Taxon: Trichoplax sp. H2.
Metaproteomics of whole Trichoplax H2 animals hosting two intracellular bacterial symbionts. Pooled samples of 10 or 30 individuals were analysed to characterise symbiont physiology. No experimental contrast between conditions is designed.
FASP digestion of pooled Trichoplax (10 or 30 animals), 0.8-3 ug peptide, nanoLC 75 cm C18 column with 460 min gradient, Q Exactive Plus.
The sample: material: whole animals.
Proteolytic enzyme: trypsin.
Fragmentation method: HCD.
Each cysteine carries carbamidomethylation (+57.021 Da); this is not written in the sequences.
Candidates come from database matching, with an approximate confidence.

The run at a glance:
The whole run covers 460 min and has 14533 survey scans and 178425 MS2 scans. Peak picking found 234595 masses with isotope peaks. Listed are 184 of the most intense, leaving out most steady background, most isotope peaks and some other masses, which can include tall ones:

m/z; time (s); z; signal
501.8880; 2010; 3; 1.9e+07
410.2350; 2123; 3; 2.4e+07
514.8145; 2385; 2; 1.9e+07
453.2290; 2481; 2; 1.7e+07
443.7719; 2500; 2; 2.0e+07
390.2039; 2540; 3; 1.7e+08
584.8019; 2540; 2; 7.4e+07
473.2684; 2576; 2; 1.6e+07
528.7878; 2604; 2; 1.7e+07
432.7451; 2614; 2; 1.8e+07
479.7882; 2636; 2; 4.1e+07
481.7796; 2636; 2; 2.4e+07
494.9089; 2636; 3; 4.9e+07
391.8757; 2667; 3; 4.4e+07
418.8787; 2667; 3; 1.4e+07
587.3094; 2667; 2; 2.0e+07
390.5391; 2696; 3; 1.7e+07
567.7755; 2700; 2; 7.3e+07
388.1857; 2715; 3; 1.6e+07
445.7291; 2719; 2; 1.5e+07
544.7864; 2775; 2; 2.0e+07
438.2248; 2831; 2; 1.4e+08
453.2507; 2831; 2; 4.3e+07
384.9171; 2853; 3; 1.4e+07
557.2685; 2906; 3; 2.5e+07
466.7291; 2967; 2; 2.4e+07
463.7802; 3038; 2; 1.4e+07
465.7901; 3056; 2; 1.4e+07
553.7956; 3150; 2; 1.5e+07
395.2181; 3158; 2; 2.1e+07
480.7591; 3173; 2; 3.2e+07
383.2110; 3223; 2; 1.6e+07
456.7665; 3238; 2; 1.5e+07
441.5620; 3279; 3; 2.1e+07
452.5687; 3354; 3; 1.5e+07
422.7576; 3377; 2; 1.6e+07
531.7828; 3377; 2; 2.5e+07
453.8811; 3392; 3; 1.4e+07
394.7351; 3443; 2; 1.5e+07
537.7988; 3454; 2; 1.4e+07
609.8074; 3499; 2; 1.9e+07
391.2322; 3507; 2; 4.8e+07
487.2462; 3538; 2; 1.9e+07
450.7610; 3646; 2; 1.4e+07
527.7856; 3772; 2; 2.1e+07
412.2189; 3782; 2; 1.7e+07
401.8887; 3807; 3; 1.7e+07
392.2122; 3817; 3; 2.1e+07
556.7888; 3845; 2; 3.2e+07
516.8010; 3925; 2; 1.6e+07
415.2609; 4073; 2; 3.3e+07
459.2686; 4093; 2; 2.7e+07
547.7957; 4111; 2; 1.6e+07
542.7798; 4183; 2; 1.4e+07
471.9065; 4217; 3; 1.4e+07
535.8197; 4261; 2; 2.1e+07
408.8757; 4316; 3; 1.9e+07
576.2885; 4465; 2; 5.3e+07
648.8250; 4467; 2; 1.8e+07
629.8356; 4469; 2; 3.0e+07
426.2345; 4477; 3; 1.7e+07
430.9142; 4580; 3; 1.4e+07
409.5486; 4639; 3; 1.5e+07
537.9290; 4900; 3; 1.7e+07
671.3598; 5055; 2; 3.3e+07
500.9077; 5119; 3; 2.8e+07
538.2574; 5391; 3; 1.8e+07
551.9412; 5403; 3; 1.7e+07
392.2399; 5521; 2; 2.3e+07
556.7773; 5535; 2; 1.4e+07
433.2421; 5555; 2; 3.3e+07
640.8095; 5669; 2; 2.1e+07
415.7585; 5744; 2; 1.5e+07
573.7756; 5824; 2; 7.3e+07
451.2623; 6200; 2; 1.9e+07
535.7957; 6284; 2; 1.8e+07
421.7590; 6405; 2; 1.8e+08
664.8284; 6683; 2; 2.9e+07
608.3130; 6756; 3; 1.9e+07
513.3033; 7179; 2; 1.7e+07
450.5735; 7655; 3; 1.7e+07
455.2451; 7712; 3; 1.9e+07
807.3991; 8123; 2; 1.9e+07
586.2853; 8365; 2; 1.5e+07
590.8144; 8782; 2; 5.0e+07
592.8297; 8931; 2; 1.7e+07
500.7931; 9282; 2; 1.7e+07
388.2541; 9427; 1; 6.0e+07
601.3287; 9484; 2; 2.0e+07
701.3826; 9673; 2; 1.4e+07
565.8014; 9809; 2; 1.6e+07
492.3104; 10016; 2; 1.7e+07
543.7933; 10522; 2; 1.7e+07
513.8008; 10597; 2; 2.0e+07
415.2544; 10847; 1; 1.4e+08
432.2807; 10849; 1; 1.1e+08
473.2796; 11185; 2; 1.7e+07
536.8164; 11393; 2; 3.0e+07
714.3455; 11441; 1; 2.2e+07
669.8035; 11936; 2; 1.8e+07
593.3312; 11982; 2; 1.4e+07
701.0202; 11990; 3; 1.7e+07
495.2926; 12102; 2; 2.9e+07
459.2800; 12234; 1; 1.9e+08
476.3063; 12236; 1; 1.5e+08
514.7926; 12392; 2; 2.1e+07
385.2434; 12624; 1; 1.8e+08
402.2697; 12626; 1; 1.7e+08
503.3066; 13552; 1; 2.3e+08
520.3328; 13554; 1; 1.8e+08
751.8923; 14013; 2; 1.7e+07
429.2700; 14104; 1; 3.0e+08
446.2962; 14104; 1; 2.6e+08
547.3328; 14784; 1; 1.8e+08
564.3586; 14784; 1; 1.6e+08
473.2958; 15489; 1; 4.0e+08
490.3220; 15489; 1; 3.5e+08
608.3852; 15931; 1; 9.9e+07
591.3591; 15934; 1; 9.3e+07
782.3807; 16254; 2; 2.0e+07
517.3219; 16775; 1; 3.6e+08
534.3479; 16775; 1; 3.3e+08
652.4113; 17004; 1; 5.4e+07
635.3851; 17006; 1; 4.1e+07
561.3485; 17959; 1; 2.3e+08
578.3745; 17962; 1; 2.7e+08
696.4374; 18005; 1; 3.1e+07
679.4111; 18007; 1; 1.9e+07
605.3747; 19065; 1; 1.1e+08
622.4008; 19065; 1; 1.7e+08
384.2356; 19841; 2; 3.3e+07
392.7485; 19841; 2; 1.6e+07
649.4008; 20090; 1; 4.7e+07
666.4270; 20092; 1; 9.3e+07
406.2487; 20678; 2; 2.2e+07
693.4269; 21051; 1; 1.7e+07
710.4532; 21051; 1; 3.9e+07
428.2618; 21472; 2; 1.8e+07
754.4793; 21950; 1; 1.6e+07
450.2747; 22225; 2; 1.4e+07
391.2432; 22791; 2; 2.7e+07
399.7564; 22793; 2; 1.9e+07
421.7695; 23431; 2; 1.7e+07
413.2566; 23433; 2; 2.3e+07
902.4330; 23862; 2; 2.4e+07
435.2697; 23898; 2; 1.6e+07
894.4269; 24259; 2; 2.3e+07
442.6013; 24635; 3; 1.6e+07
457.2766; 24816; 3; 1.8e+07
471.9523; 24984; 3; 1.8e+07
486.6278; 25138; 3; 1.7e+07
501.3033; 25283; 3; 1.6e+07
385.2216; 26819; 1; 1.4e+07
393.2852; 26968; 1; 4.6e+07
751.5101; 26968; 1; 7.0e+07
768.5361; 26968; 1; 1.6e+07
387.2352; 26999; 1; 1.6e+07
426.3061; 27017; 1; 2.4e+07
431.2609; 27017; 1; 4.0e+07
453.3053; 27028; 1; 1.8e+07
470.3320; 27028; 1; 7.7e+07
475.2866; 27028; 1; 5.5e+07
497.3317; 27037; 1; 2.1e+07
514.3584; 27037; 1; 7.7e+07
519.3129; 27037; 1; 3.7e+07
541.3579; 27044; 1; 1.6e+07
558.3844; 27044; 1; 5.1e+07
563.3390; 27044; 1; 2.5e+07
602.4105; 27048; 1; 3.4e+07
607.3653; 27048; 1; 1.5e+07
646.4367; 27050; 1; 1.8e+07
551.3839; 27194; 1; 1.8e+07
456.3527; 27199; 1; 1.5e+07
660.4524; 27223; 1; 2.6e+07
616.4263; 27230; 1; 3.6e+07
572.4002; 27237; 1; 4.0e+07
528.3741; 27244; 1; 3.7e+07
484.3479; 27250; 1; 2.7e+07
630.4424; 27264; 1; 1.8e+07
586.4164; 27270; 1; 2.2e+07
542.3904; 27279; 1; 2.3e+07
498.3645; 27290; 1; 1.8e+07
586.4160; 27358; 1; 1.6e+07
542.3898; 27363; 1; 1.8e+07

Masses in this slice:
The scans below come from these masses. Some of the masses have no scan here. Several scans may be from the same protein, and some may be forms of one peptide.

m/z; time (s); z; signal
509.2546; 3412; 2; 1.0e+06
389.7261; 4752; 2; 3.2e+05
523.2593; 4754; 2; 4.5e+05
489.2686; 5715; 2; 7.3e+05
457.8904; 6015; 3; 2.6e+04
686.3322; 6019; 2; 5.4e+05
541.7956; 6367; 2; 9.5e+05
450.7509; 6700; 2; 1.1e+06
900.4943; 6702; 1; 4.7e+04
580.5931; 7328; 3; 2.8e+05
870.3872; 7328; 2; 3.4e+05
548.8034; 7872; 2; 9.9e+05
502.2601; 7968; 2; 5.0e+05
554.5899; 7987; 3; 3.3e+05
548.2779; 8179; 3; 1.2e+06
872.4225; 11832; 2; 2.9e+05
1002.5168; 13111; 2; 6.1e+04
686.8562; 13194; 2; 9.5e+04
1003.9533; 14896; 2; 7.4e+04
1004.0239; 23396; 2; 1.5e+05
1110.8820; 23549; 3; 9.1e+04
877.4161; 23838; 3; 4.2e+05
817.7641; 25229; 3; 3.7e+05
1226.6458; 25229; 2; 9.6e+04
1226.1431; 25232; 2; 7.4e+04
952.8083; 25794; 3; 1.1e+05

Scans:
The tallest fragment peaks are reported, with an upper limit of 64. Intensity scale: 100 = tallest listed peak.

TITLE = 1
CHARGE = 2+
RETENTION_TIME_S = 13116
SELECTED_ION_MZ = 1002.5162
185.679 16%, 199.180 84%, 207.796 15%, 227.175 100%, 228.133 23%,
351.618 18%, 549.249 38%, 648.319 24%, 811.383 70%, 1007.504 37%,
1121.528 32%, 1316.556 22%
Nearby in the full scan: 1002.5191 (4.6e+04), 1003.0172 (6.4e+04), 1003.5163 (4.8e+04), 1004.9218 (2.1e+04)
Labelled peaks: 549.25 y5 | 648.32 y6 +V | 811.38 y7 +Y | 1007.50 y9 +PV | 227.18 b2 +II | 199.18 a2
First choice: IIVSGNGLENPVYVGEESK - 0.90
Protein: Calponin-homology (CH) domain-containing protein (TRIADDRAFT_62084, B3SCS9, Trichoplax adhaerens)

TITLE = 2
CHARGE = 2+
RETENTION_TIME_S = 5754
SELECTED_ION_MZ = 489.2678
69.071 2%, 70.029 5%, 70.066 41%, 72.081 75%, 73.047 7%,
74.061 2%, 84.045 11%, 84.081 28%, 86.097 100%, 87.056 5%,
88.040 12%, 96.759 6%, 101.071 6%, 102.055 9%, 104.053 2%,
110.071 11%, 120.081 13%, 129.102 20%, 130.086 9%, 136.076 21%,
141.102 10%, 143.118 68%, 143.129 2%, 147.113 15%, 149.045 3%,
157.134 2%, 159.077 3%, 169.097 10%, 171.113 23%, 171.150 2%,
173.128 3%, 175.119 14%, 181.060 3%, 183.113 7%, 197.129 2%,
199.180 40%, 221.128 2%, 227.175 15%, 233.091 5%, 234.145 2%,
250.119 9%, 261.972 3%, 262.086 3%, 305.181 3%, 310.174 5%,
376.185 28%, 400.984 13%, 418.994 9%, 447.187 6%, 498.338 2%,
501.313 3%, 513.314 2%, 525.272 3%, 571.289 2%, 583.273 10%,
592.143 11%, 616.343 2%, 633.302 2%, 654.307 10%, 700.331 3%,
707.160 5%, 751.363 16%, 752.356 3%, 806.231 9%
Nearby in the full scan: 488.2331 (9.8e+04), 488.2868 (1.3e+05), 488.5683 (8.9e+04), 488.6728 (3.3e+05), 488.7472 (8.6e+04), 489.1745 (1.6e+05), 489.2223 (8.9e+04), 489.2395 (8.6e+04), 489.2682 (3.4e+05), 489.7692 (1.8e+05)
Labelled peaks: 147.11 y1 +K | 234.15 y2 +S | 305.18 y3 +A | 583.27 y5 +YD | 654.31 y6 +A | 751.36 y7 +P | 376.19 y7^2+ | 227.18 b2 +IL | 129.10 y1-18 | 130.09 y1-17 | 199.18 a2 | 447.19 int. PAYD | 70.07 P immonium | 84.08 K-17 immonium | 86.10 L/I immonium | 88.04 D immonium | 136.08 Y immonium
First choice: ILPAYDASK - 0.99
Protein: Calponin-homology (CH) domain-containing protein (TRIADDRAFT_62084, B3SCS9, Trichoplax adhaerens)

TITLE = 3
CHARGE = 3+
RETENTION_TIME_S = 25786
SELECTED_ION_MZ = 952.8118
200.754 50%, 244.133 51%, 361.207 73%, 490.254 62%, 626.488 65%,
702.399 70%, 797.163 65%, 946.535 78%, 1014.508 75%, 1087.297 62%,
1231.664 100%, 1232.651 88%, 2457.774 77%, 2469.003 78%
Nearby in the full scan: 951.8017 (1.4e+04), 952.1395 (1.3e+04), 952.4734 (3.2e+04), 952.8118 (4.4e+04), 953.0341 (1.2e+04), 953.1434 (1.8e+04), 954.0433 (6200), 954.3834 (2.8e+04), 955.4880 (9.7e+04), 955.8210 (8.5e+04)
Labelled peaks: 361.21 y3 +DVK | 490.25 y4 +E | 702.40 y6 +IV | 946.54 y8 +MI | 1231.66 y11 +GDL
First choice: SGYPADFIVDTSEAGLGDLMIIVEDVK via the M+2 peak - 0.60
Protein: Calponin-homology (CH) domain-containing protein (TRIADDRAFT_62084, B3SCS9, Trichoplax adhaerens), if the peptide is right

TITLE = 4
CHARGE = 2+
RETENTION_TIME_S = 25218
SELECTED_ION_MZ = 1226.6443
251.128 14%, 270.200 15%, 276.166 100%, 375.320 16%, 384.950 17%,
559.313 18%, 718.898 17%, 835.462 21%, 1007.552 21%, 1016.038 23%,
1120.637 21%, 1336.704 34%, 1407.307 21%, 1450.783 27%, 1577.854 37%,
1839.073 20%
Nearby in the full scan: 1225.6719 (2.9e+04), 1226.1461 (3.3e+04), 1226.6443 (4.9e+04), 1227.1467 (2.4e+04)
Labelled peaks: 276.17 y2 +TR | 835.46 y7 | 1007.55 y9 +AT | 1120.64 y10 +I | 1336.70 y12 +TD | 1577.85 y15 +GAI | 1016.04 y20^2+
First choice: VSAYGPGLEGAITDIATAFIIDTR via the M+1 peak - 0.90
Protein: Calponin-homology (CH) domain-containing protein (TRIADDRAFT_62084, B3SCS9, Trichoplax adhaerens)

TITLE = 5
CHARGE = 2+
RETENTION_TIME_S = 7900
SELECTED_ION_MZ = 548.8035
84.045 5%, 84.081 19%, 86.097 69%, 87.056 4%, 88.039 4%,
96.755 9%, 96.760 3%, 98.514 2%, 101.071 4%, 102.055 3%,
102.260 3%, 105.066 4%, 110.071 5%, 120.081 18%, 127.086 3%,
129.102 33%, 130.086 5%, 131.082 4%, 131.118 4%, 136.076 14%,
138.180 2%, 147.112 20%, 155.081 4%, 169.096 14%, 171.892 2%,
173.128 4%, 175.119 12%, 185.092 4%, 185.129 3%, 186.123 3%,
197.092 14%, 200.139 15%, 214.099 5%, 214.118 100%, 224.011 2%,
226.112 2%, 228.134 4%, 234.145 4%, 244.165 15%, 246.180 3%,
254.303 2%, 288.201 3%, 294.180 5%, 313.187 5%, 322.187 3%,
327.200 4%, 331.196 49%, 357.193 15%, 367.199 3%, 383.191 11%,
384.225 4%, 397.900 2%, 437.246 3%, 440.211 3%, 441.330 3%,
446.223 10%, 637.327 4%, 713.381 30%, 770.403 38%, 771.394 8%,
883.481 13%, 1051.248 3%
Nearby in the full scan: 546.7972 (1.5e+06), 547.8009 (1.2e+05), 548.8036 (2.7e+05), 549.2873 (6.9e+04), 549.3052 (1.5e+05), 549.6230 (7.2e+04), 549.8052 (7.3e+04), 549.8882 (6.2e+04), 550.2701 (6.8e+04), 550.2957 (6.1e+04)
Labelled peaks: 147.11 y1 +K | 234.15 y2 +S | 331.20 y3 +P | 446.22 y4 +D | 713.38 y7 +PGI | 357.19 y7^2+ | 770.40 y8 +G | 883.48 y9 +I | 214.12 b2 +VN | 327.20 b3 +I | 384.23 b4 +G | 129.10 y1-18 | 130.09 y1-17 | 313.19 y3-18 | 197.09 b2-17 | 367.20 b4-17 | 186.12 a2 | 127.09 int. GP-28 | 155.08 int. GP | 185.09 int. PS | 200.14 int. NI-28 | 228.13 int. NI | 383.19 int. PGID | 84.08 K-17 immonium | 86.10 L/I immonium | 87.06 N immonium | 88.04 D immonium
First choice: VNIGPGIDPSK - 0.99
Protein: Calponin-homology (CH) domain-containing protein (TRIADDRAFT_62084, B3SCS9, Trichoplax adhaerens)

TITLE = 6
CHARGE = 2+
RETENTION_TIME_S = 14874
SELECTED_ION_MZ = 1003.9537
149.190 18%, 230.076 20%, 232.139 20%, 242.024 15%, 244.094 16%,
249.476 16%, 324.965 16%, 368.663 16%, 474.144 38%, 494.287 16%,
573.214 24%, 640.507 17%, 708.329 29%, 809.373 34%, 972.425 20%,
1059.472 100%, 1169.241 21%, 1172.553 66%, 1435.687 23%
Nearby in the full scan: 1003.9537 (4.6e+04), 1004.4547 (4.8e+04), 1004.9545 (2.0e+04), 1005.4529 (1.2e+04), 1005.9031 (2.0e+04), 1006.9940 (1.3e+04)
Labelled peaks: 232.14 y2 +GR | 708.33 y6 | 809.37 y7 +T | 972.43 y8 +Y | 1059.47 y9 +S | 1172.55 y10 +I | 230.08 b2 +DN | 474.14 b4 +ED | 573.21 b5 +V
First choice: DNEDVYVISYTPYSEGR - 0.99
Protein: Calponin-homology (CH) domain-containing protein (TRIADDRAFT_62084, B3SCS9, Trichoplax adhaerens)

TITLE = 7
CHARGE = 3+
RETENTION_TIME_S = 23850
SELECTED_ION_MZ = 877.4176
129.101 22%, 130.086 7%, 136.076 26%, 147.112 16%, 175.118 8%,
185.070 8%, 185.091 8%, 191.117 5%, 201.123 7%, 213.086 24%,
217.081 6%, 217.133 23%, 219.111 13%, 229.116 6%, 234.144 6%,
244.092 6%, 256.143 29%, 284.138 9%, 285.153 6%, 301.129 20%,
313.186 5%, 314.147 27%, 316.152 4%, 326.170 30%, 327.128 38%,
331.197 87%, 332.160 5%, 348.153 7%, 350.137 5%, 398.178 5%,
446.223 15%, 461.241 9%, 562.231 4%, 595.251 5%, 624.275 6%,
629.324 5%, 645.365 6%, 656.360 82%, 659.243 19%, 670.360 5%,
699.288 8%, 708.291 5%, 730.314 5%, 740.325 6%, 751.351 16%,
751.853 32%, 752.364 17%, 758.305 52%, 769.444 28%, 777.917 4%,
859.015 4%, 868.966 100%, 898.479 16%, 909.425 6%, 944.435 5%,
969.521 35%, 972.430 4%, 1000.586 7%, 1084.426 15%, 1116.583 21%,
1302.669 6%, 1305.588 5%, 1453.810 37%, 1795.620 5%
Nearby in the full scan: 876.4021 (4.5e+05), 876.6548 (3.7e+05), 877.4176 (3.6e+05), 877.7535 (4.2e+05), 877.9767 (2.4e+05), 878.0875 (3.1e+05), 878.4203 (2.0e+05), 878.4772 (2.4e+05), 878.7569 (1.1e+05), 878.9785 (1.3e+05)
Labelled peaks: 147.11 y1 +K | 234.14 y2 +S | 331.20 y3 +P | 446.22 y4 +D | 656.36 y6 +PL | 769.44 y7 +L | 898.48 y8 +E | 969.52 y9 +A | 1116.58 y10 +F | 301.13 b2 +YH | 659.24 b5 +NED | 758.31 b6 +V | 1084.43 b9 +PDN | 708.29 b12^2+ +PFS | 129.10 y1-18 | 130.09 y1-17 | 313.19 y3-18 | 699.29 b12-18^2+ | 730.31 a6 | 185.09 int. PS | 191.12 int. FA-28 | 201.12 int. LD-28 | 213.09 int. PD | 219.11 int. FA | 229.12 int. LD | 244.09 int. NE | 314.15 int. PFS-18 | 326.17 int. PLD | 327.13 int. PDN | 332.16 int. PFS | 348.15 int. FAE | 136.08 Y immonium
First choice: YHNEDVPDNPFSVFAELPLDPSK - 0.99
Protein: Calponin-homology (CH) domain-containing protein (TRIADDRAFT_62084, B3SCS9, Trichoplax adhaerens)

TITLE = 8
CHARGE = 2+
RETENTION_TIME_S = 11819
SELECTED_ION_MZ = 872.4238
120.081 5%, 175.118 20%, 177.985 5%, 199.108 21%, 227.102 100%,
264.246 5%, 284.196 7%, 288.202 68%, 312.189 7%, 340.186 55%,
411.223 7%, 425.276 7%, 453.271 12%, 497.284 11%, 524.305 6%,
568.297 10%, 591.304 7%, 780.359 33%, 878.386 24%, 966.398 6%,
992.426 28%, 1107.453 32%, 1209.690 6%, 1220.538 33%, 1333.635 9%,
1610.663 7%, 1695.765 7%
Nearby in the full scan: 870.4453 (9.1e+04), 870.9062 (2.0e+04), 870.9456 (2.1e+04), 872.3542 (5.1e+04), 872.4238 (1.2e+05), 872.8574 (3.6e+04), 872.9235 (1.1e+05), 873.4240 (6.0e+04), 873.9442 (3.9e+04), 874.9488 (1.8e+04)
Labelled peaks: 175.12 y1 +R | 288.20 y2 +I | 591.30 y5 +TSD | 878.39 y8 +GDD | 992.43 y9 +N | 1107.45 y10 +D | 1220.54 y11 +L | 1333.64 y12 +I | 780.36 y14^2+ +PE | 411.22 b4 | 524.31 b5 +I | 199.11 int. PE-28 | 227.10 int. PE | 340.19 int. PEI | 453.27 int. PEIL | 568.30 int. PEILD
First choice: LAPEILDNGDDTSDIR - 0.99
Protein: Calponin-homology (CH) domain-containing protein (TRIADDRAFT_62084, B3SCS9, Trichoplax adhaerens)

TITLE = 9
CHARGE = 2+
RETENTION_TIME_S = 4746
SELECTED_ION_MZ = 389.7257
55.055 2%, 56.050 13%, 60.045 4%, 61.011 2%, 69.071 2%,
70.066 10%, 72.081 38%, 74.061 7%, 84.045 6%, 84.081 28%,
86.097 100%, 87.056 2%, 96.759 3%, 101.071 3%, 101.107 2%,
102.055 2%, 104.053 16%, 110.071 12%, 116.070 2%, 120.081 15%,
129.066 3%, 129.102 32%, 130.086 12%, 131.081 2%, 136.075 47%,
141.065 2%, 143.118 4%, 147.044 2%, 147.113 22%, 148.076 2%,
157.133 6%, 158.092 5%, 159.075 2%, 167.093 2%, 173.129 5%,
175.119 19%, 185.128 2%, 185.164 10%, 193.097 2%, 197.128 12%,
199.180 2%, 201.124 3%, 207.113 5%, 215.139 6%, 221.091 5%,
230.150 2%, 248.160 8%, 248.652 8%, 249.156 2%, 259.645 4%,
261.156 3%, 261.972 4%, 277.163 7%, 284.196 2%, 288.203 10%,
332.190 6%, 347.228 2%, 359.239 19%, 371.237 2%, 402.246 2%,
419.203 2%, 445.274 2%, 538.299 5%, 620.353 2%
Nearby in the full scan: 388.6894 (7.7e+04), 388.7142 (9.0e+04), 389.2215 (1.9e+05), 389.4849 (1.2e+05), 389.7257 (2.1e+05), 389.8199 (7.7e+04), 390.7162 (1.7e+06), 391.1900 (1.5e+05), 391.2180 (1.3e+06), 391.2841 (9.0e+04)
Labelled peaks: 147.11 y1 +K | 261.16 y2 +N | 332.19 y3 +A | 445.27 y4 +I | 221.09 b2 +YG | 129.10 y1-18 | 130.09 y1-17 | 193.10 a2 | 284.20 int. GLI | 84.08 K-17 immonium | 86.10 L/I immonium | 87.06 N immonium | 101.11 K immonium | 136.08 Y immonium
First choice: YGLIANK - 0.99
Protein: Calponin-homology (CH) domain-containing protein (TRIADDRAFT_62084, B3SCS9, Trichoplax adhaerens)

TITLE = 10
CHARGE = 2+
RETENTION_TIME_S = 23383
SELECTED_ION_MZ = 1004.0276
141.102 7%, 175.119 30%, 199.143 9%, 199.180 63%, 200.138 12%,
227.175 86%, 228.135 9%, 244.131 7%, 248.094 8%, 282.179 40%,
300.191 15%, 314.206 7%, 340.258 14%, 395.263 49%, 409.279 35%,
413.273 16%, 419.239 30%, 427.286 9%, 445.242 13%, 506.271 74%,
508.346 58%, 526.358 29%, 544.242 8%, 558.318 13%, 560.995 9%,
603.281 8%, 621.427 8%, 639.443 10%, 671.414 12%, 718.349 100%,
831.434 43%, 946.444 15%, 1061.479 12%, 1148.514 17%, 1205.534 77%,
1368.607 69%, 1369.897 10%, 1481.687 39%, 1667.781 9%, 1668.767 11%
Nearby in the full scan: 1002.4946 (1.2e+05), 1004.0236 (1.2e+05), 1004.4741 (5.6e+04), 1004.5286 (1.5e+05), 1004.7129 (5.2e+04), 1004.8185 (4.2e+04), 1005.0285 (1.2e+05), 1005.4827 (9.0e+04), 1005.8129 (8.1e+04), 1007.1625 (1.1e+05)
Labelled peaks: 175.12 y1 +R | 419.24 y3 +PF | 506.27 y4 +S | 718.35 y6 +PD | 831.43 y7 +I | 1061.48 y9 +DD | 1148.51 y10 +S | 1205.53 y11 +G | 603.28 y11^2+ | 1368.61 y12 +Y | 1481.69 y13 +L | 1667.78 y15 +SV | 227.18 b2 +LI | 340.26 b3 +I | 427.29 b4 +S | 526.36 b5 +V | 639.44 b6 +L | 409.28 b4-18 | 508.35 b5-18 | 621.43 b6-18 | 199.18 a2 | 282.18 int. ISV-18 | 300.19 int. ISV | 314.21 int. IIS | 413.27 int. IISV | 544.24 int. PDSPF
First choice: LIISVLYGSDDIPDSPFR - 0.99
Protein: Calponin-homology (CH) domain-containing protein (TRIADDRAFT_62084, B3SCS9, Trichoplax adhaerens)

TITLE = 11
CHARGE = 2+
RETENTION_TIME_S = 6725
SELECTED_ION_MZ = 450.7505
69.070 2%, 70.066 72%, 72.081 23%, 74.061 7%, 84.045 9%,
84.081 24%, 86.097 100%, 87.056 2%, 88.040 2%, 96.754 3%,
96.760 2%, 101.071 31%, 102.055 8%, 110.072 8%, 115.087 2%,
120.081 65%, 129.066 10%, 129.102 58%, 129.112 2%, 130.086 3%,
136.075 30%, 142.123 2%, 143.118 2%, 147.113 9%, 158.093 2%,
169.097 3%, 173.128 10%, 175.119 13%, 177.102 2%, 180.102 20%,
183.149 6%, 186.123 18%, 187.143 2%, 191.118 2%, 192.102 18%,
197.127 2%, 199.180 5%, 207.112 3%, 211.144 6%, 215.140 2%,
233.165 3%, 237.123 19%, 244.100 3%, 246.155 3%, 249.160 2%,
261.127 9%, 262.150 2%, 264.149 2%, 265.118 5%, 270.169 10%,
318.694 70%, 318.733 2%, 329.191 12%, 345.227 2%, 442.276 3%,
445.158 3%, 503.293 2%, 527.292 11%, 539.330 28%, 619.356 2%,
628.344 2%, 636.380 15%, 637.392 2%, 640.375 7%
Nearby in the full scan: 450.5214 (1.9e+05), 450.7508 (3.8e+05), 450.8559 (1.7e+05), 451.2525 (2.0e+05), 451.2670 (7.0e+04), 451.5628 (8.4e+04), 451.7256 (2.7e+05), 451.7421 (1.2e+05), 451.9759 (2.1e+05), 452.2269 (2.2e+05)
Labelled peaks: 175.12 y1 +R | 329.19 y3 +PG | 442.28 y4 +I | 539.33 y5 +P | 270.17 y5^2+ | 636.38 y6 +P | 318.69 y6^2+ | 265.12 b2 +YT | 158.09 y1-17 | 619.36 y6-17 | 237.12 a2 | 183.15 int. PI-28 | 211.14 int. PI | 70.07 P immonium | 74.06 T immonium | 86.10 L/I immonium | 129.11 R immonium | 136.08 Y immonium
First choice: YTPPIPGR - 0.90
Protein: Calponin-homology (CH) domain-containing protein (TRIADDRAFT_62084, B3SCS9, Trichoplax adhaerens)

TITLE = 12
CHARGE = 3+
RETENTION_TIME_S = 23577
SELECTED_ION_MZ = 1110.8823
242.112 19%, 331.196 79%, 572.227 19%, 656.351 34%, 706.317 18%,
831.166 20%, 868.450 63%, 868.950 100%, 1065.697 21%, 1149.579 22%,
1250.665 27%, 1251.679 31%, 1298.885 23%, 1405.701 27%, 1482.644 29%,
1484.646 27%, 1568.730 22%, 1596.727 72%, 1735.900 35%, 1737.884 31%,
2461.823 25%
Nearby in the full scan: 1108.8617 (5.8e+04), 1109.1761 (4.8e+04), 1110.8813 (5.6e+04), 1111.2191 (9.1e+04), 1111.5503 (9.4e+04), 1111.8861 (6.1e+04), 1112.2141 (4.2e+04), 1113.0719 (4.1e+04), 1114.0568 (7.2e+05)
Labelled peaks: 331.20 y3 +PSK | 656.35 y6 +PLD | 1250.67 y12 | 1735.90 y17 | 868.45 y17^2+ | 706.32 b12^2+ | 1482.64 b13 +A | 242.11 int. PGS | 868.95 y17^2+ isotope
First choice: GVYEFHITYGDEAIPGSPFPVNVANPLDPSK - 0.60
Protein: Calponin-homology (CH) domain-containing protein (TRIADDRAFT_62084, B3SCS9, Trichoplax adhaerens), if the peptide is right

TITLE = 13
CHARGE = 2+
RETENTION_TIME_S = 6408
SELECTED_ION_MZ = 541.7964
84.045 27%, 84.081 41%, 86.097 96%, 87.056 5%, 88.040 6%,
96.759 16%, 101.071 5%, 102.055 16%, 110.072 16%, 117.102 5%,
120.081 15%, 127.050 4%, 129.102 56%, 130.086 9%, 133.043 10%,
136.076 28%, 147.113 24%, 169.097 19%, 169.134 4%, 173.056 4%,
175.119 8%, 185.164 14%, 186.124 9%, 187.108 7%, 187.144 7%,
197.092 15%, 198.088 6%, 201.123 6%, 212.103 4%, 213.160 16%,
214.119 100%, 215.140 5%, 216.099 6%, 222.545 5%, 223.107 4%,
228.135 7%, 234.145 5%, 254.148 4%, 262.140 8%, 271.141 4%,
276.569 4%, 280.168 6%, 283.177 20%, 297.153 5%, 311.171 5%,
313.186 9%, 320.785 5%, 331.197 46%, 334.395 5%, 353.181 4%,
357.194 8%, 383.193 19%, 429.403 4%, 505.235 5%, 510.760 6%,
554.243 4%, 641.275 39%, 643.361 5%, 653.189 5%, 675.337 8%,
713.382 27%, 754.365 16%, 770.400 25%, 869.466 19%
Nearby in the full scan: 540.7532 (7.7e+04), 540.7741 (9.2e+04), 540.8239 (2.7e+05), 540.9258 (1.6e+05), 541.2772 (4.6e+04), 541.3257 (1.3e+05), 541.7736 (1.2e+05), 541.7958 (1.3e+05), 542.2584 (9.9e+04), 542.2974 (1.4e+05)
Labelled peaks: 147.11 y1 +K | 234.15 y2 +S | 331.20 y3 +P | 713.38 y7 | 357.19 y7^2+ | 770.40 y8 +G | 869.47 y9 +V | 214.12 b2 +VN | 313.19 b3 +V | 129.10 y1-18 | 130.09 y1-17 | 197.09 b2-17 | 353.18 b4-17 | 186.12 a2 | 212.10 int. GPG | 254.15 int. VGP | 271.14 int. NVG | 311.17 int. VGPG | 383.19 int. PGID | 84.08 K-17 immonium | 86.10 L/I immonium | 87.06 N immonium | 88.04 D immonium
First choice: VNVGPGIDPSK - 0.99
Protein: Calponin-homology (CH) domain-containing protein (TRIADDRAFT_62084, B3SCS9, Trichoplax adhaerens)

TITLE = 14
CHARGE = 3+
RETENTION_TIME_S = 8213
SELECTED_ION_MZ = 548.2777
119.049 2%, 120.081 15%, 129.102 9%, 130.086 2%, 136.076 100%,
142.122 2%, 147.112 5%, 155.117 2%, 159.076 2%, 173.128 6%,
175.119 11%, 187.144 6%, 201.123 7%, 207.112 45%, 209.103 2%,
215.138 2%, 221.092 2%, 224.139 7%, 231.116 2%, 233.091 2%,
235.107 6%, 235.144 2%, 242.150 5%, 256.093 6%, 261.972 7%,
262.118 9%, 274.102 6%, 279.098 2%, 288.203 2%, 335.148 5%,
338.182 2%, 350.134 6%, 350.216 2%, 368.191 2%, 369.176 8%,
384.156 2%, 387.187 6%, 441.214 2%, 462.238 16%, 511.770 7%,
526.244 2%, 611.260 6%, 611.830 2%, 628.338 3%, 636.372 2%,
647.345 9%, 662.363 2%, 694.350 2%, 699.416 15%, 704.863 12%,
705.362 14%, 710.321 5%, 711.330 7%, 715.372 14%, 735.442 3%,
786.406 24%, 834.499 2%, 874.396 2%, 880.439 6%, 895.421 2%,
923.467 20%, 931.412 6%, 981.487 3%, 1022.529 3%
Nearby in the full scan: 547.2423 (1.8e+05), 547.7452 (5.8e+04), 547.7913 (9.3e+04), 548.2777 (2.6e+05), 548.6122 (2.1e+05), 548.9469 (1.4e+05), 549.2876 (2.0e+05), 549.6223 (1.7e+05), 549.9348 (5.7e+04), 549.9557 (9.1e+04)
Labelled peaks: 175.12 y1 +R | 628.34 y6 | 715.37 y7 +S | 786.41 y8 +A | 923.47 y9 +H | 462.24 y9^2+ | 1022.53 y10 +V | 511.77 y10^2+ | 611.83 y12^2+ +SL | 647.35 y13^2+ +A | 704.86 y14^2+ +D | 235.11 b2 +AY | 350.13 b3 +D | 207.11 a2 | 159.08 int. AS | 173.13 int. SL-28 | 201.12 int. SL | 209.10 int. HA | 256.09 int. DAS-18 | 274.10 int. DAS | 279.10 int. YD | 350.22 int. LVH | 387.19 int. DASL | 136.08 Y immonium | 705.36 y14^2+ isotope
First choice: AYDASLVHASGPGLER - 0.99
Protein: Calponin-homology (CH) domain-containing protein (TRIADDRAFT_62084, B3SCS9, Trichoplax adhaerens)

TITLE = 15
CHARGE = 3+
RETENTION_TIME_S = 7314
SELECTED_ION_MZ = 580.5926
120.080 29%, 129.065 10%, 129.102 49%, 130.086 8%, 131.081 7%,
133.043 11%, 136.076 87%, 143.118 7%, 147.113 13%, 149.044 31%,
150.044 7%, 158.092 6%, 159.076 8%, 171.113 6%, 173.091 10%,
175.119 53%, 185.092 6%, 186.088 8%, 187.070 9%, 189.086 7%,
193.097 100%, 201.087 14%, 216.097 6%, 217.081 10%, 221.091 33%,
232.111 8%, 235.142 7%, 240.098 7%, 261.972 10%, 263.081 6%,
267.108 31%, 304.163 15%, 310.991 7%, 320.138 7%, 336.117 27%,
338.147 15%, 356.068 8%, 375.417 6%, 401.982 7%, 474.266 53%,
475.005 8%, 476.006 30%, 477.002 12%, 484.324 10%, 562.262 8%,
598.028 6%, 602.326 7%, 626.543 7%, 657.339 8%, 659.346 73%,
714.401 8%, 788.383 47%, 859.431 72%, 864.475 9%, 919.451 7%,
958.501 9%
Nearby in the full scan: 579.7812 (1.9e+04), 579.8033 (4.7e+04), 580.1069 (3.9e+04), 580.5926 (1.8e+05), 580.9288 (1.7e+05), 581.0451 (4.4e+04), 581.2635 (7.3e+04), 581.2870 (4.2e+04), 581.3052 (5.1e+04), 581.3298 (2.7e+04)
Labelled peaks: 175.12 y1 +R | 304.16 y2 +E | 474.27 y4 +GL | 602.33 y5 +Q | 659.35 y6 +G | 788.38 y7 +E | 859.43 y8 +A | 958.50 y9 +V | 221.09 b2 +GY | 336.12 b3 +D | 158.09 y1-17 | 193.10 a2 | 131.08 int. AS-28 | 143.12 int. VA-28 | 159.08 int. AS | 171.11 int. VA | 173.09 int. AE-28 | 186.09 int. GQ | 187.07 int. DA | 201.09 int. AE | 216.10 int. SQ | 133.04 C(cam) immonium | 136.08 Y immonium
First choice: GYDASQCVAEGQGLER - 0.99
Protein: Calponin-homology (CH) domain-containing protein (TRIADDRAFT_62084, B3SCS9, Trichoplax adhaerens)

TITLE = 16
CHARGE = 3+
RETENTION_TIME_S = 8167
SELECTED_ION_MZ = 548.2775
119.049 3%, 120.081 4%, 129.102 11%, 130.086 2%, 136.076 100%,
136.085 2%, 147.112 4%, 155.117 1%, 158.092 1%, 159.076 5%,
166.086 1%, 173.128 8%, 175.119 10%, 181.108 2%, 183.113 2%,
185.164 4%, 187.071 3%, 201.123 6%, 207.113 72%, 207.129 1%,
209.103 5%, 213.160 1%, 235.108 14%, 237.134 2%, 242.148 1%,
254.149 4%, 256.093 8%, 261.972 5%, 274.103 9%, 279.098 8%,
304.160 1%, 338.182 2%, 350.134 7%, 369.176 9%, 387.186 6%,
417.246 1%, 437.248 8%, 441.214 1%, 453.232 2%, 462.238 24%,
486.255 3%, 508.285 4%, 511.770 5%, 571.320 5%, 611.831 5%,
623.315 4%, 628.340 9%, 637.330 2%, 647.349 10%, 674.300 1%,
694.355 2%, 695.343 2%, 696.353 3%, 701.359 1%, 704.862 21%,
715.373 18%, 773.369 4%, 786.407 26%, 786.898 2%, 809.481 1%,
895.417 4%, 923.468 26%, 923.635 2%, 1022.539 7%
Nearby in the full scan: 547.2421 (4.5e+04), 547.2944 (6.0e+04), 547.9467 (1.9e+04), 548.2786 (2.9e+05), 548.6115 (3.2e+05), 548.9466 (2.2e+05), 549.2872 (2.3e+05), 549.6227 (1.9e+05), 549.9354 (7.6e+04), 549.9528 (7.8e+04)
The same precursor as scan 14. The peaks in common include that scan's y8, y9, y9^2+, y10, y10^2+, y12^2+, y13^2+ and y14^2+.
Labelled peaks: 175.12 y1 +R | 304.16 y2 +E | 417.25 y3 +L | 571.32 y5 +PG | 628.34 y6 +G | 715.37 y7 +S | 786.41 y8 +A | 923.47 y9 +H | 462.24 y9^2+ | 1022.54 y10 +V | 511.77 y10^2+ | 611.83 y12^2+ +SL | 647.35 y13^2+ +A | 704.86 y14^2+ +D | 235.11 b2 +AY | 350.13 b3 +D | 158.09 y1-17 | 453.23 y9-18^2+ | 696.35 y14-17^2+ | 207.11 a2 | 159.08 int. AS | 173.13 int. SL-28 | 181.11 int. HA-28 | 183.11 int. SL-18 | 185.16 int. LV-28 | 187.07 int. DA | 201.12 int. SL | 209.10 int. HA | 213.16 int. LV | 237.13 int. VH | 256.09 int. DAS-18 | 274.10 int. DAS | 279.10 int. YD | 387.19 int. DASL | 437.25 int. SLVH | 136.08 Y immonium
First choice: AYDASLVHASGPGLER - 0.99
Protein: Calponin-homology (CH) domain-containing protein (TRIADDRAFT_62084, B3SCS9, Trichoplax adhaerens)

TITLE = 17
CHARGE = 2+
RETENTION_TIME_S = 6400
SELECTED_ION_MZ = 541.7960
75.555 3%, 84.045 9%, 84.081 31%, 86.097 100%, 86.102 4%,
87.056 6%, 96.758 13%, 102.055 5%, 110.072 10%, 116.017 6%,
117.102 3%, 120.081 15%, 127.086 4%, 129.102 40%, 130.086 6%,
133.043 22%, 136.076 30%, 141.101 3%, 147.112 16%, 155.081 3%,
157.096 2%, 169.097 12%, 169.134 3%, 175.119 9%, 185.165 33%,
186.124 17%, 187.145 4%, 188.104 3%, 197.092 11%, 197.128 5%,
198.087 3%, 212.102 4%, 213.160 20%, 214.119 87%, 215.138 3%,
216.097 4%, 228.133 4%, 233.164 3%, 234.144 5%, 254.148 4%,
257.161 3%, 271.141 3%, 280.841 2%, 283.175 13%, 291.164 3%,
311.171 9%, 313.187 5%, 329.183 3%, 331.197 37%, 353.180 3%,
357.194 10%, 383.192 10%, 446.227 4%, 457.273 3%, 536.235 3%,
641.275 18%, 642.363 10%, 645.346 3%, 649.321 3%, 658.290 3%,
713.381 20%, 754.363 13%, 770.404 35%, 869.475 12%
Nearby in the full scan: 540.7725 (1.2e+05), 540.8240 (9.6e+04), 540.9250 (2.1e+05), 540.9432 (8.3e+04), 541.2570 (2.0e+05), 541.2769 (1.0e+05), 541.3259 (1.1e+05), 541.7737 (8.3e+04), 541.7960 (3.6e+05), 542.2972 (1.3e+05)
The same precursor as scan 13 and at about the same time. Recurring here: that scan's b3, y1, y2, y3, y7, y7^2+, y8 and y9.
Labelled peaks: 147.11 y1 +K | 234.14 y2 +S | 331.20 y3 +P | 446.23 y4 +D | 713.38 y7 +PGI | 357.19 y7^2+ | 770.40 y8 +G | 869.48 y9 +V | 214.12 b2 +VN | 313.19 b3 +V | 129.10 y1-18 | 130.09 y1-17 | 197.09 b2-17 | 353.18 b4-17 | 186.12 a2 | 127.09 int. GP-28 | 155.08 int. GP | 157.10 int. VG | 212.10 int. GPG | 254.15 int. VGP | 271.14 int. NVG | 311.17 int. VGPG | 383.19 int. PGID | 84.08 K-17 immonium | 86.10 L/I immonium | 87.06 N immonium
First choice: VNVGPGIDPSK - 0.99
Protein: Calponin-homology (CH) domain-containing protein (TRIADDRAFT_62084, B3SCS9, Trichoplax adhaerens)

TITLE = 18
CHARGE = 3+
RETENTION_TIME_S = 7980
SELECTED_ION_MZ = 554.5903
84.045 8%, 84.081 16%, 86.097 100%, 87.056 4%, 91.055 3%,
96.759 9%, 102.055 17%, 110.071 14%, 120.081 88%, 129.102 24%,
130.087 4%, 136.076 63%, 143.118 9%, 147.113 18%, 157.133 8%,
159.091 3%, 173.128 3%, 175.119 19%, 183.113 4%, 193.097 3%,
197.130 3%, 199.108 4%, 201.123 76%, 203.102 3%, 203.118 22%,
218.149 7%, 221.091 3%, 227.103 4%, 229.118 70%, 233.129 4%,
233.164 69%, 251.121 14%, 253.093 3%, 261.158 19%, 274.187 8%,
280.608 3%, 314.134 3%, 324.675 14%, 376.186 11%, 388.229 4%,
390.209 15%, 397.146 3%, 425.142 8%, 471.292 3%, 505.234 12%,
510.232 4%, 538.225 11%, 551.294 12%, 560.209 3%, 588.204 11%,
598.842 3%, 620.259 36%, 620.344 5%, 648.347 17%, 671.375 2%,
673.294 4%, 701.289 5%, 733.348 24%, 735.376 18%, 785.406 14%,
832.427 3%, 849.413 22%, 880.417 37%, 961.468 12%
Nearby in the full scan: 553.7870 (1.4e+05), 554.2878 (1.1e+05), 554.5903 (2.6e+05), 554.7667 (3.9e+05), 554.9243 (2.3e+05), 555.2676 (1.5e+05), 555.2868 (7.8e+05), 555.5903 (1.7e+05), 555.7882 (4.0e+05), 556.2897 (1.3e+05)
Labelled peaks: 175.12 y1 +R | 274.19 y2 +V | 388.23 y3 +N | 551.29 y4 +Y | 648.35 y5 +P | 324.68 y5^2+ | 735.38 y6 +S | 961.47 y8 +PE | 221.09 b2 +YG | 588.20 b5 +DDH | 701.29 b6 +I | 193.10 a2 | 560.21 a5 | 673.29 a6 | 314.13 int. PES | 425.14 int. GDDH | 84.05 E-18 immonium | 86.10 L/I immonium | 87.06 N immonium | 102.06 E immonium | 110.07 H immonium | 136.08 Y immonium
First choice: YGDDHIPESPYNVR - 0.99
Protein: Calponin-homology (CH) domain-containing protein (TRIADDRAFT_62084, B3SCS9, Trichoplax adhaerens)

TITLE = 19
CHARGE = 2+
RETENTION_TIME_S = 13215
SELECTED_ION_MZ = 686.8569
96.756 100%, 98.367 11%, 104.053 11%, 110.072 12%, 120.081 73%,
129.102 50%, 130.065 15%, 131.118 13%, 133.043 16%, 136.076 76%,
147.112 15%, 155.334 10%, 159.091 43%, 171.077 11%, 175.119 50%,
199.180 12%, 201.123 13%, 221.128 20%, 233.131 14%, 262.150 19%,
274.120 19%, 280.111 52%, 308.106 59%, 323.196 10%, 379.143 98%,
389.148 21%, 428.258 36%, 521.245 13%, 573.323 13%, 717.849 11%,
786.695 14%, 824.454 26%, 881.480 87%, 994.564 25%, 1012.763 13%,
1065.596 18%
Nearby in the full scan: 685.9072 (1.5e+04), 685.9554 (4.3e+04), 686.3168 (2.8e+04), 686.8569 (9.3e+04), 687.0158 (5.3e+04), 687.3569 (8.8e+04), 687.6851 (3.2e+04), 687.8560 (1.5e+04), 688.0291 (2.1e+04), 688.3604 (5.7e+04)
Labelled peaks: 175.12 y1 +R | 428.26 y4 +PGV | 824.45 y8 | 881.48 y9 +G | 994.56 y10 +L | 1065.60 y11 +A | 308.11 b2 +CF | 379.14 b3 +A | 133.04 a1 | 280.11 a2 | 120.08 F immonium
First choice: CFALGPGLEPGVR - 0.99
Protein: Calponin-homology (CH) domain-containing protein (TRIADDRAFT_62084, B3SCS9, Trichoplax adhaerens)

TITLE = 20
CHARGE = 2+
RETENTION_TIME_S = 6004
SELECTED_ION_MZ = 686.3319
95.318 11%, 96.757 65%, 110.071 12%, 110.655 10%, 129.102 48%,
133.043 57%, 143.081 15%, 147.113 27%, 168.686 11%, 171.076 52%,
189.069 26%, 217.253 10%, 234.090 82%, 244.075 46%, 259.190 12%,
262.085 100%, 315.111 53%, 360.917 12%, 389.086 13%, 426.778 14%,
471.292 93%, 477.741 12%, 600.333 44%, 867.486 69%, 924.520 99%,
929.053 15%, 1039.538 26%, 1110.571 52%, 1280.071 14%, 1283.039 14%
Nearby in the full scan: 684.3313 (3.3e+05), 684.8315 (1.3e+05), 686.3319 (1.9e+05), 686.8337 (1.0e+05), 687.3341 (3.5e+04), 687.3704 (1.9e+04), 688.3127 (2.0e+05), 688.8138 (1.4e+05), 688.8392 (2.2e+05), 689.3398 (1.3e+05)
Labelled peaks: 147.11 y1 +K | 471.29 y5 | 600.33 y6 +E | 867.49 y9 +PGI | 924.52 y10 +G | 1039.54 y11 +D | 1110.57 y12 +A | 262.09 b2 +CT | 129.10 y1-18 | 244.08 b2-18 | 315.11 b3-18 | 133.04 a1 | 234.09 a2
First choice: CTADGPGIEPAGVK - 0.99
Protein: Calponin-homology (CH) domain-containing protein (TRIADDRAFT_62084, B3SCS9, Trichoplax adhaerens)

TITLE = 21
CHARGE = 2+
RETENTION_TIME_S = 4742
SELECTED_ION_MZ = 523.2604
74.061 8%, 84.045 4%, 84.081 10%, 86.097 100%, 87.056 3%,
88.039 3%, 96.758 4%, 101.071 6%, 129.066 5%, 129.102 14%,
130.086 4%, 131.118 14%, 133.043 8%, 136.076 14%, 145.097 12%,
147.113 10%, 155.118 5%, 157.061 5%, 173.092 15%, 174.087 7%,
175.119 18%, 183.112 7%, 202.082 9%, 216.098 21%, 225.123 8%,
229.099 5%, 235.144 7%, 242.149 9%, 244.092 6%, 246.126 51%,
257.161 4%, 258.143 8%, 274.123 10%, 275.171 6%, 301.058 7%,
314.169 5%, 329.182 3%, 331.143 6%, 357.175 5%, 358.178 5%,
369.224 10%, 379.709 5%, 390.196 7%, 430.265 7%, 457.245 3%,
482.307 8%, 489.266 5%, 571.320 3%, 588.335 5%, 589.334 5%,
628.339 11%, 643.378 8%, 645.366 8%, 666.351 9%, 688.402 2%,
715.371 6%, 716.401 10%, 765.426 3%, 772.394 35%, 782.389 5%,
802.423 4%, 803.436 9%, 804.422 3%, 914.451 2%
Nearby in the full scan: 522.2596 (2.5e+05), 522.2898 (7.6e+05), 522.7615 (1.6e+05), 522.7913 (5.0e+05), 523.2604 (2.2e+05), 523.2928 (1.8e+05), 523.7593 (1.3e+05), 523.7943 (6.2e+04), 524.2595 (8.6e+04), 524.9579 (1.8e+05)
Labelled peaks: 175.12 y1 +R | 571.32 y5 | 628.34 y6 +G | 715.37 y7 +S | 772.39 y8 +G | 274.12 b2 +CL | 331.14 b3 +G | 133.04 a1 | 246.13 a2 | 202.08 int. GSG | 258.14 int. LGS | 84.05 E-18 immonium | 86.10 L/I immonium
First choice: CLGSGPGLER - 0.98
Protein: Calponin-homology (CH) domain-containing protein (TRIADDRAFT_62084, B3SCS9, Trichoplax adhaerens)
Likely also present: IQDVVVDQK, charge 2, m/z 522.29; its peaks: 147.11 y1 | 242.15 b2 | 275.17 y2 | 357.18 b3 | 390.20 y3 | 489.27 y4 | 588.34 y5

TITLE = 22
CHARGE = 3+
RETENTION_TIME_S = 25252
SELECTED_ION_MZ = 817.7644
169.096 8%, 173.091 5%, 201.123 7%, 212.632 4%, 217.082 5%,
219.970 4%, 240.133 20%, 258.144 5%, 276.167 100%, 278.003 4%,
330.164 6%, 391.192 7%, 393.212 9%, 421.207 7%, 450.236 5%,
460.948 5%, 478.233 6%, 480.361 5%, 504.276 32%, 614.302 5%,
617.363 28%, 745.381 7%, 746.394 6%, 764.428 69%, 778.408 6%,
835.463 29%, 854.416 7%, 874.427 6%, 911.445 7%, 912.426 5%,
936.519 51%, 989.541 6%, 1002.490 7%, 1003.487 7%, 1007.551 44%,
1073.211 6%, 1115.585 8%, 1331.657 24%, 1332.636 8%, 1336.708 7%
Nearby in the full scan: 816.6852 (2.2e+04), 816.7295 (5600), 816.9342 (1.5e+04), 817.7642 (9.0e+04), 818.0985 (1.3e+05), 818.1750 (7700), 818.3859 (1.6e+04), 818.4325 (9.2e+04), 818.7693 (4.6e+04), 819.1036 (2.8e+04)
Labelled peaks: 276.17 y2 +TR | 391.19 y3 +D | 504.28 y4 +I | 617.36 y5 +I | 764.43 y6 +F | 835.46 y7 +A | 936.52 y8 +T | 1007.55 y9 +A | 1336.71 y12 +TDI | 258.14 b3 +VSA | 421.21 b4 +Y | 478.23 b5 +G | 745.38 b8 +PGL | 874.43 b9 +E | 1002.49 b11 +GA | 1115.59 b12 +I | 1331.66 b14 +TD | 989.54 y9-18 | 169.10 b2-18 | 240.13 b3-18 | 614.30 b7-18 | 393.21 a4 | 450.24 a5 | 173.09 int. AT | 217.08 int. TD | 330.16 int. ITD | 1003.49 b11 isotope
First choice: VSAYGPGLEGAITDIATAFIIDTR - 0.99
Protein: Calponin-homology (CH) domain-containing protein (TRIADDRAFT_62084, B3SCS9, Trichoplax adhaerens)

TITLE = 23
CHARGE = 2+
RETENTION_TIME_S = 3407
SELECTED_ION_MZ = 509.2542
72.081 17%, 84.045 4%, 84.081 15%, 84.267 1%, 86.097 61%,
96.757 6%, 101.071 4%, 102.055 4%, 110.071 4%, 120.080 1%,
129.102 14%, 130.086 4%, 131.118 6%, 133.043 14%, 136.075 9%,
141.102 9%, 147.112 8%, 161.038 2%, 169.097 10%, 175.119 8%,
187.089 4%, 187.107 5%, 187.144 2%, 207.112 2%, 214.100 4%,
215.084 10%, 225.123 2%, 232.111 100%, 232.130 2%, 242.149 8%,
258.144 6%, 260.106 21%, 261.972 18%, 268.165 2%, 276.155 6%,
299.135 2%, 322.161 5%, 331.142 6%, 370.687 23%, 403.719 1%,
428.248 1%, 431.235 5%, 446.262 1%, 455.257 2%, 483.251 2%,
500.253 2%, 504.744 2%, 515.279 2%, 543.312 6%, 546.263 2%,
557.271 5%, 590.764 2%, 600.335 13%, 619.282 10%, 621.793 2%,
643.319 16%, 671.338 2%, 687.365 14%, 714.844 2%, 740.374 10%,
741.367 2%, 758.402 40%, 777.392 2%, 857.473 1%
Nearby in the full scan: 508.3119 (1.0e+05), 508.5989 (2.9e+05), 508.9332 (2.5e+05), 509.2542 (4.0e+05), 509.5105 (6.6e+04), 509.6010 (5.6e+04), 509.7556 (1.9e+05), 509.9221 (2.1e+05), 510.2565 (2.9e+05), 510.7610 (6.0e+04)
Labelled peaks: 147.11 y1 +K | 276.16 y2 +E | 446.26 y4 +GI | 543.31 y5 +P | 600.34 y6 +G | 687.37 y7 +S | 758.40 y8 +A | 857.47 y9 +V | 260.11 b2 +CV | 331.14 b3 +A | 129.10 y1-18 | 130.09 y1-17 | 258.14 y2-18 | 428.25 y4-18 | 133.04 a1 | 232.11 a2 | 500.25 parent-18^2+ | 268.17 int. PGI | 299.14 int. SGPG | 72.08 V immonium | 84.05 E-18 immonium | 84.08 K-17 immonium | 86.10 L/I immonium | 102.06 E immonium
First choice: CVASGPGIEK - 0.99
Protein: Calponin-homology (CH) domain-containing protein (TRIADDRAFT_62084, B3SCS9, Trichoplax adhaerens)

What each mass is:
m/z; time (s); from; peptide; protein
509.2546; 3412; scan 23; CVASGPGIEK; Calponin-homology (CH) domain-containing protein (B3SCS9)
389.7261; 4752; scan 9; YGLIANK; Calponin-homology (CH) domain-containing protein (B3SCS9)
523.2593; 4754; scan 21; CLGSGPGLER; Calponin-homology (CH) domain-containing protein (B3SCS9)
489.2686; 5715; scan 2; ILPAYDASK; Calponin-homology (CH) domain-containing protein (B3SCS9)
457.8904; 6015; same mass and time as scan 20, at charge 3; CTADGPGIEPAGVK; Calponin-homology (CH) domain-containing protein (B3SCS9)
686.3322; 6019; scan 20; CTADGPGIEPAGVK; Calponin-homology (CH) domain-containing protein (B3SCS9)
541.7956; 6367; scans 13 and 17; VNVGPGIDPSK; Calponin-homology (CH) domain-containing protein (B3SCS9)
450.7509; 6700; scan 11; YTPPIPGR; Calponin-homology (CH) domain-containing protein (B3SCS9)
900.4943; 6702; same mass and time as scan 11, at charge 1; YTPPIPGR; Calponin-homology (CH) domain-containing protein (B3SCS9)
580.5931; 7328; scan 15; GYDASQCVAEGQGLER; Calponin-homology (CH) domain-containing protein (B3SCS9)
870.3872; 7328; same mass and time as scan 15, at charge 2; GYDASQCVAEGQGLER; Calponin-homology (CH) domain-containing protein (B3SCS9)
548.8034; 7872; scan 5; VNIGPGIDPSK; Calponin-homology (CH) domain-containing protein (B3SCS9)
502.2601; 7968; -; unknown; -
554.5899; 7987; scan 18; YGDDHIPESPYNVR; Calponin-homology (CH) domain-containing protein (B3SCS9)
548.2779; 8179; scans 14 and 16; AYDASLVHASGPGLER; Calponin-homology (CH) domain-containing protein (B3SCS9)
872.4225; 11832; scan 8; LAPEILDNGDDTSDIR; Calponin-homology (CH) domain-containing protein (B3SCS9)
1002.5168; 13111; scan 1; IIVSGNGLENPVYVGEESK; Calponin-homology (CH) domain-containing protein (B3SCS9)
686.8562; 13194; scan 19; CFALGPGLEPGVR; Calponin-homology (CH) domain-containing protein (B3SCS9)
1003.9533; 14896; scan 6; DNEDVYVISYTPYSEGR; Calponin-homology (CH) domain-containing protein (B3SCS9)
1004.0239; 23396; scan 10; LIISVLYGSDDIPDSPFR; Calponin-homology (CH) domain-containing protein (B3SCS9)
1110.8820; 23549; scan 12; GVYEFHITYGDEAIPGSPFPVNVANPLDPSK (uncertain); Calponin-homology (CH) domain-containing protein (B3SCS9), if the peptide is right
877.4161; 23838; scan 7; YHNEDVPDNPFSVFAELPLDPSK; Calponin-homology (CH) domain-containing protein (B3SCS9)
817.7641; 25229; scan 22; VSAYGPGLEGAITDIATAFIIDTR; Calponin-homology (CH) domain-containing protein (B3SCS9)
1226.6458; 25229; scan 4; VSAYGPGLEGAITDIATAFIIDTR via the M+1 peak; Calponin-homology (CH) domain-containing protein (B3SCS9)
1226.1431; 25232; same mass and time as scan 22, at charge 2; VSAYGPGLEGAITDIATAFIIDTR; Calponin-homology (CH) domain-containing protein (B3SCS9)
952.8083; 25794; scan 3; SGYPADFIVDTSEAGLGDLMIIVEDVK via the M+2 peak (uncertain); Calponin-homology (CH) domain-containing protein (B3SCS9), if the peptide is right

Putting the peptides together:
- Scans 1, 2, 4, 5, 6, 7, 8, 9, 10, 11, 13, 14, 15, 16, 17, 18, 19, 20, 21, 22 and 23: 18 peptides of Calponin-homology (CH) domain-containing protein (TRIADDRAFT_62084, B3SCS9, Trichoplax adhaerens). These scans cover residues 1473-1488, 1539-1584, 1681-1697, 1969-1982, 2033-2040, 2047-2060, 2064-2079, 2165-2188, 2460-2478, 2533-2579, 2649-2658, 2737-2745 and 2790-2805 of its 3834 residues. Scans 3 and 12 may belong here too.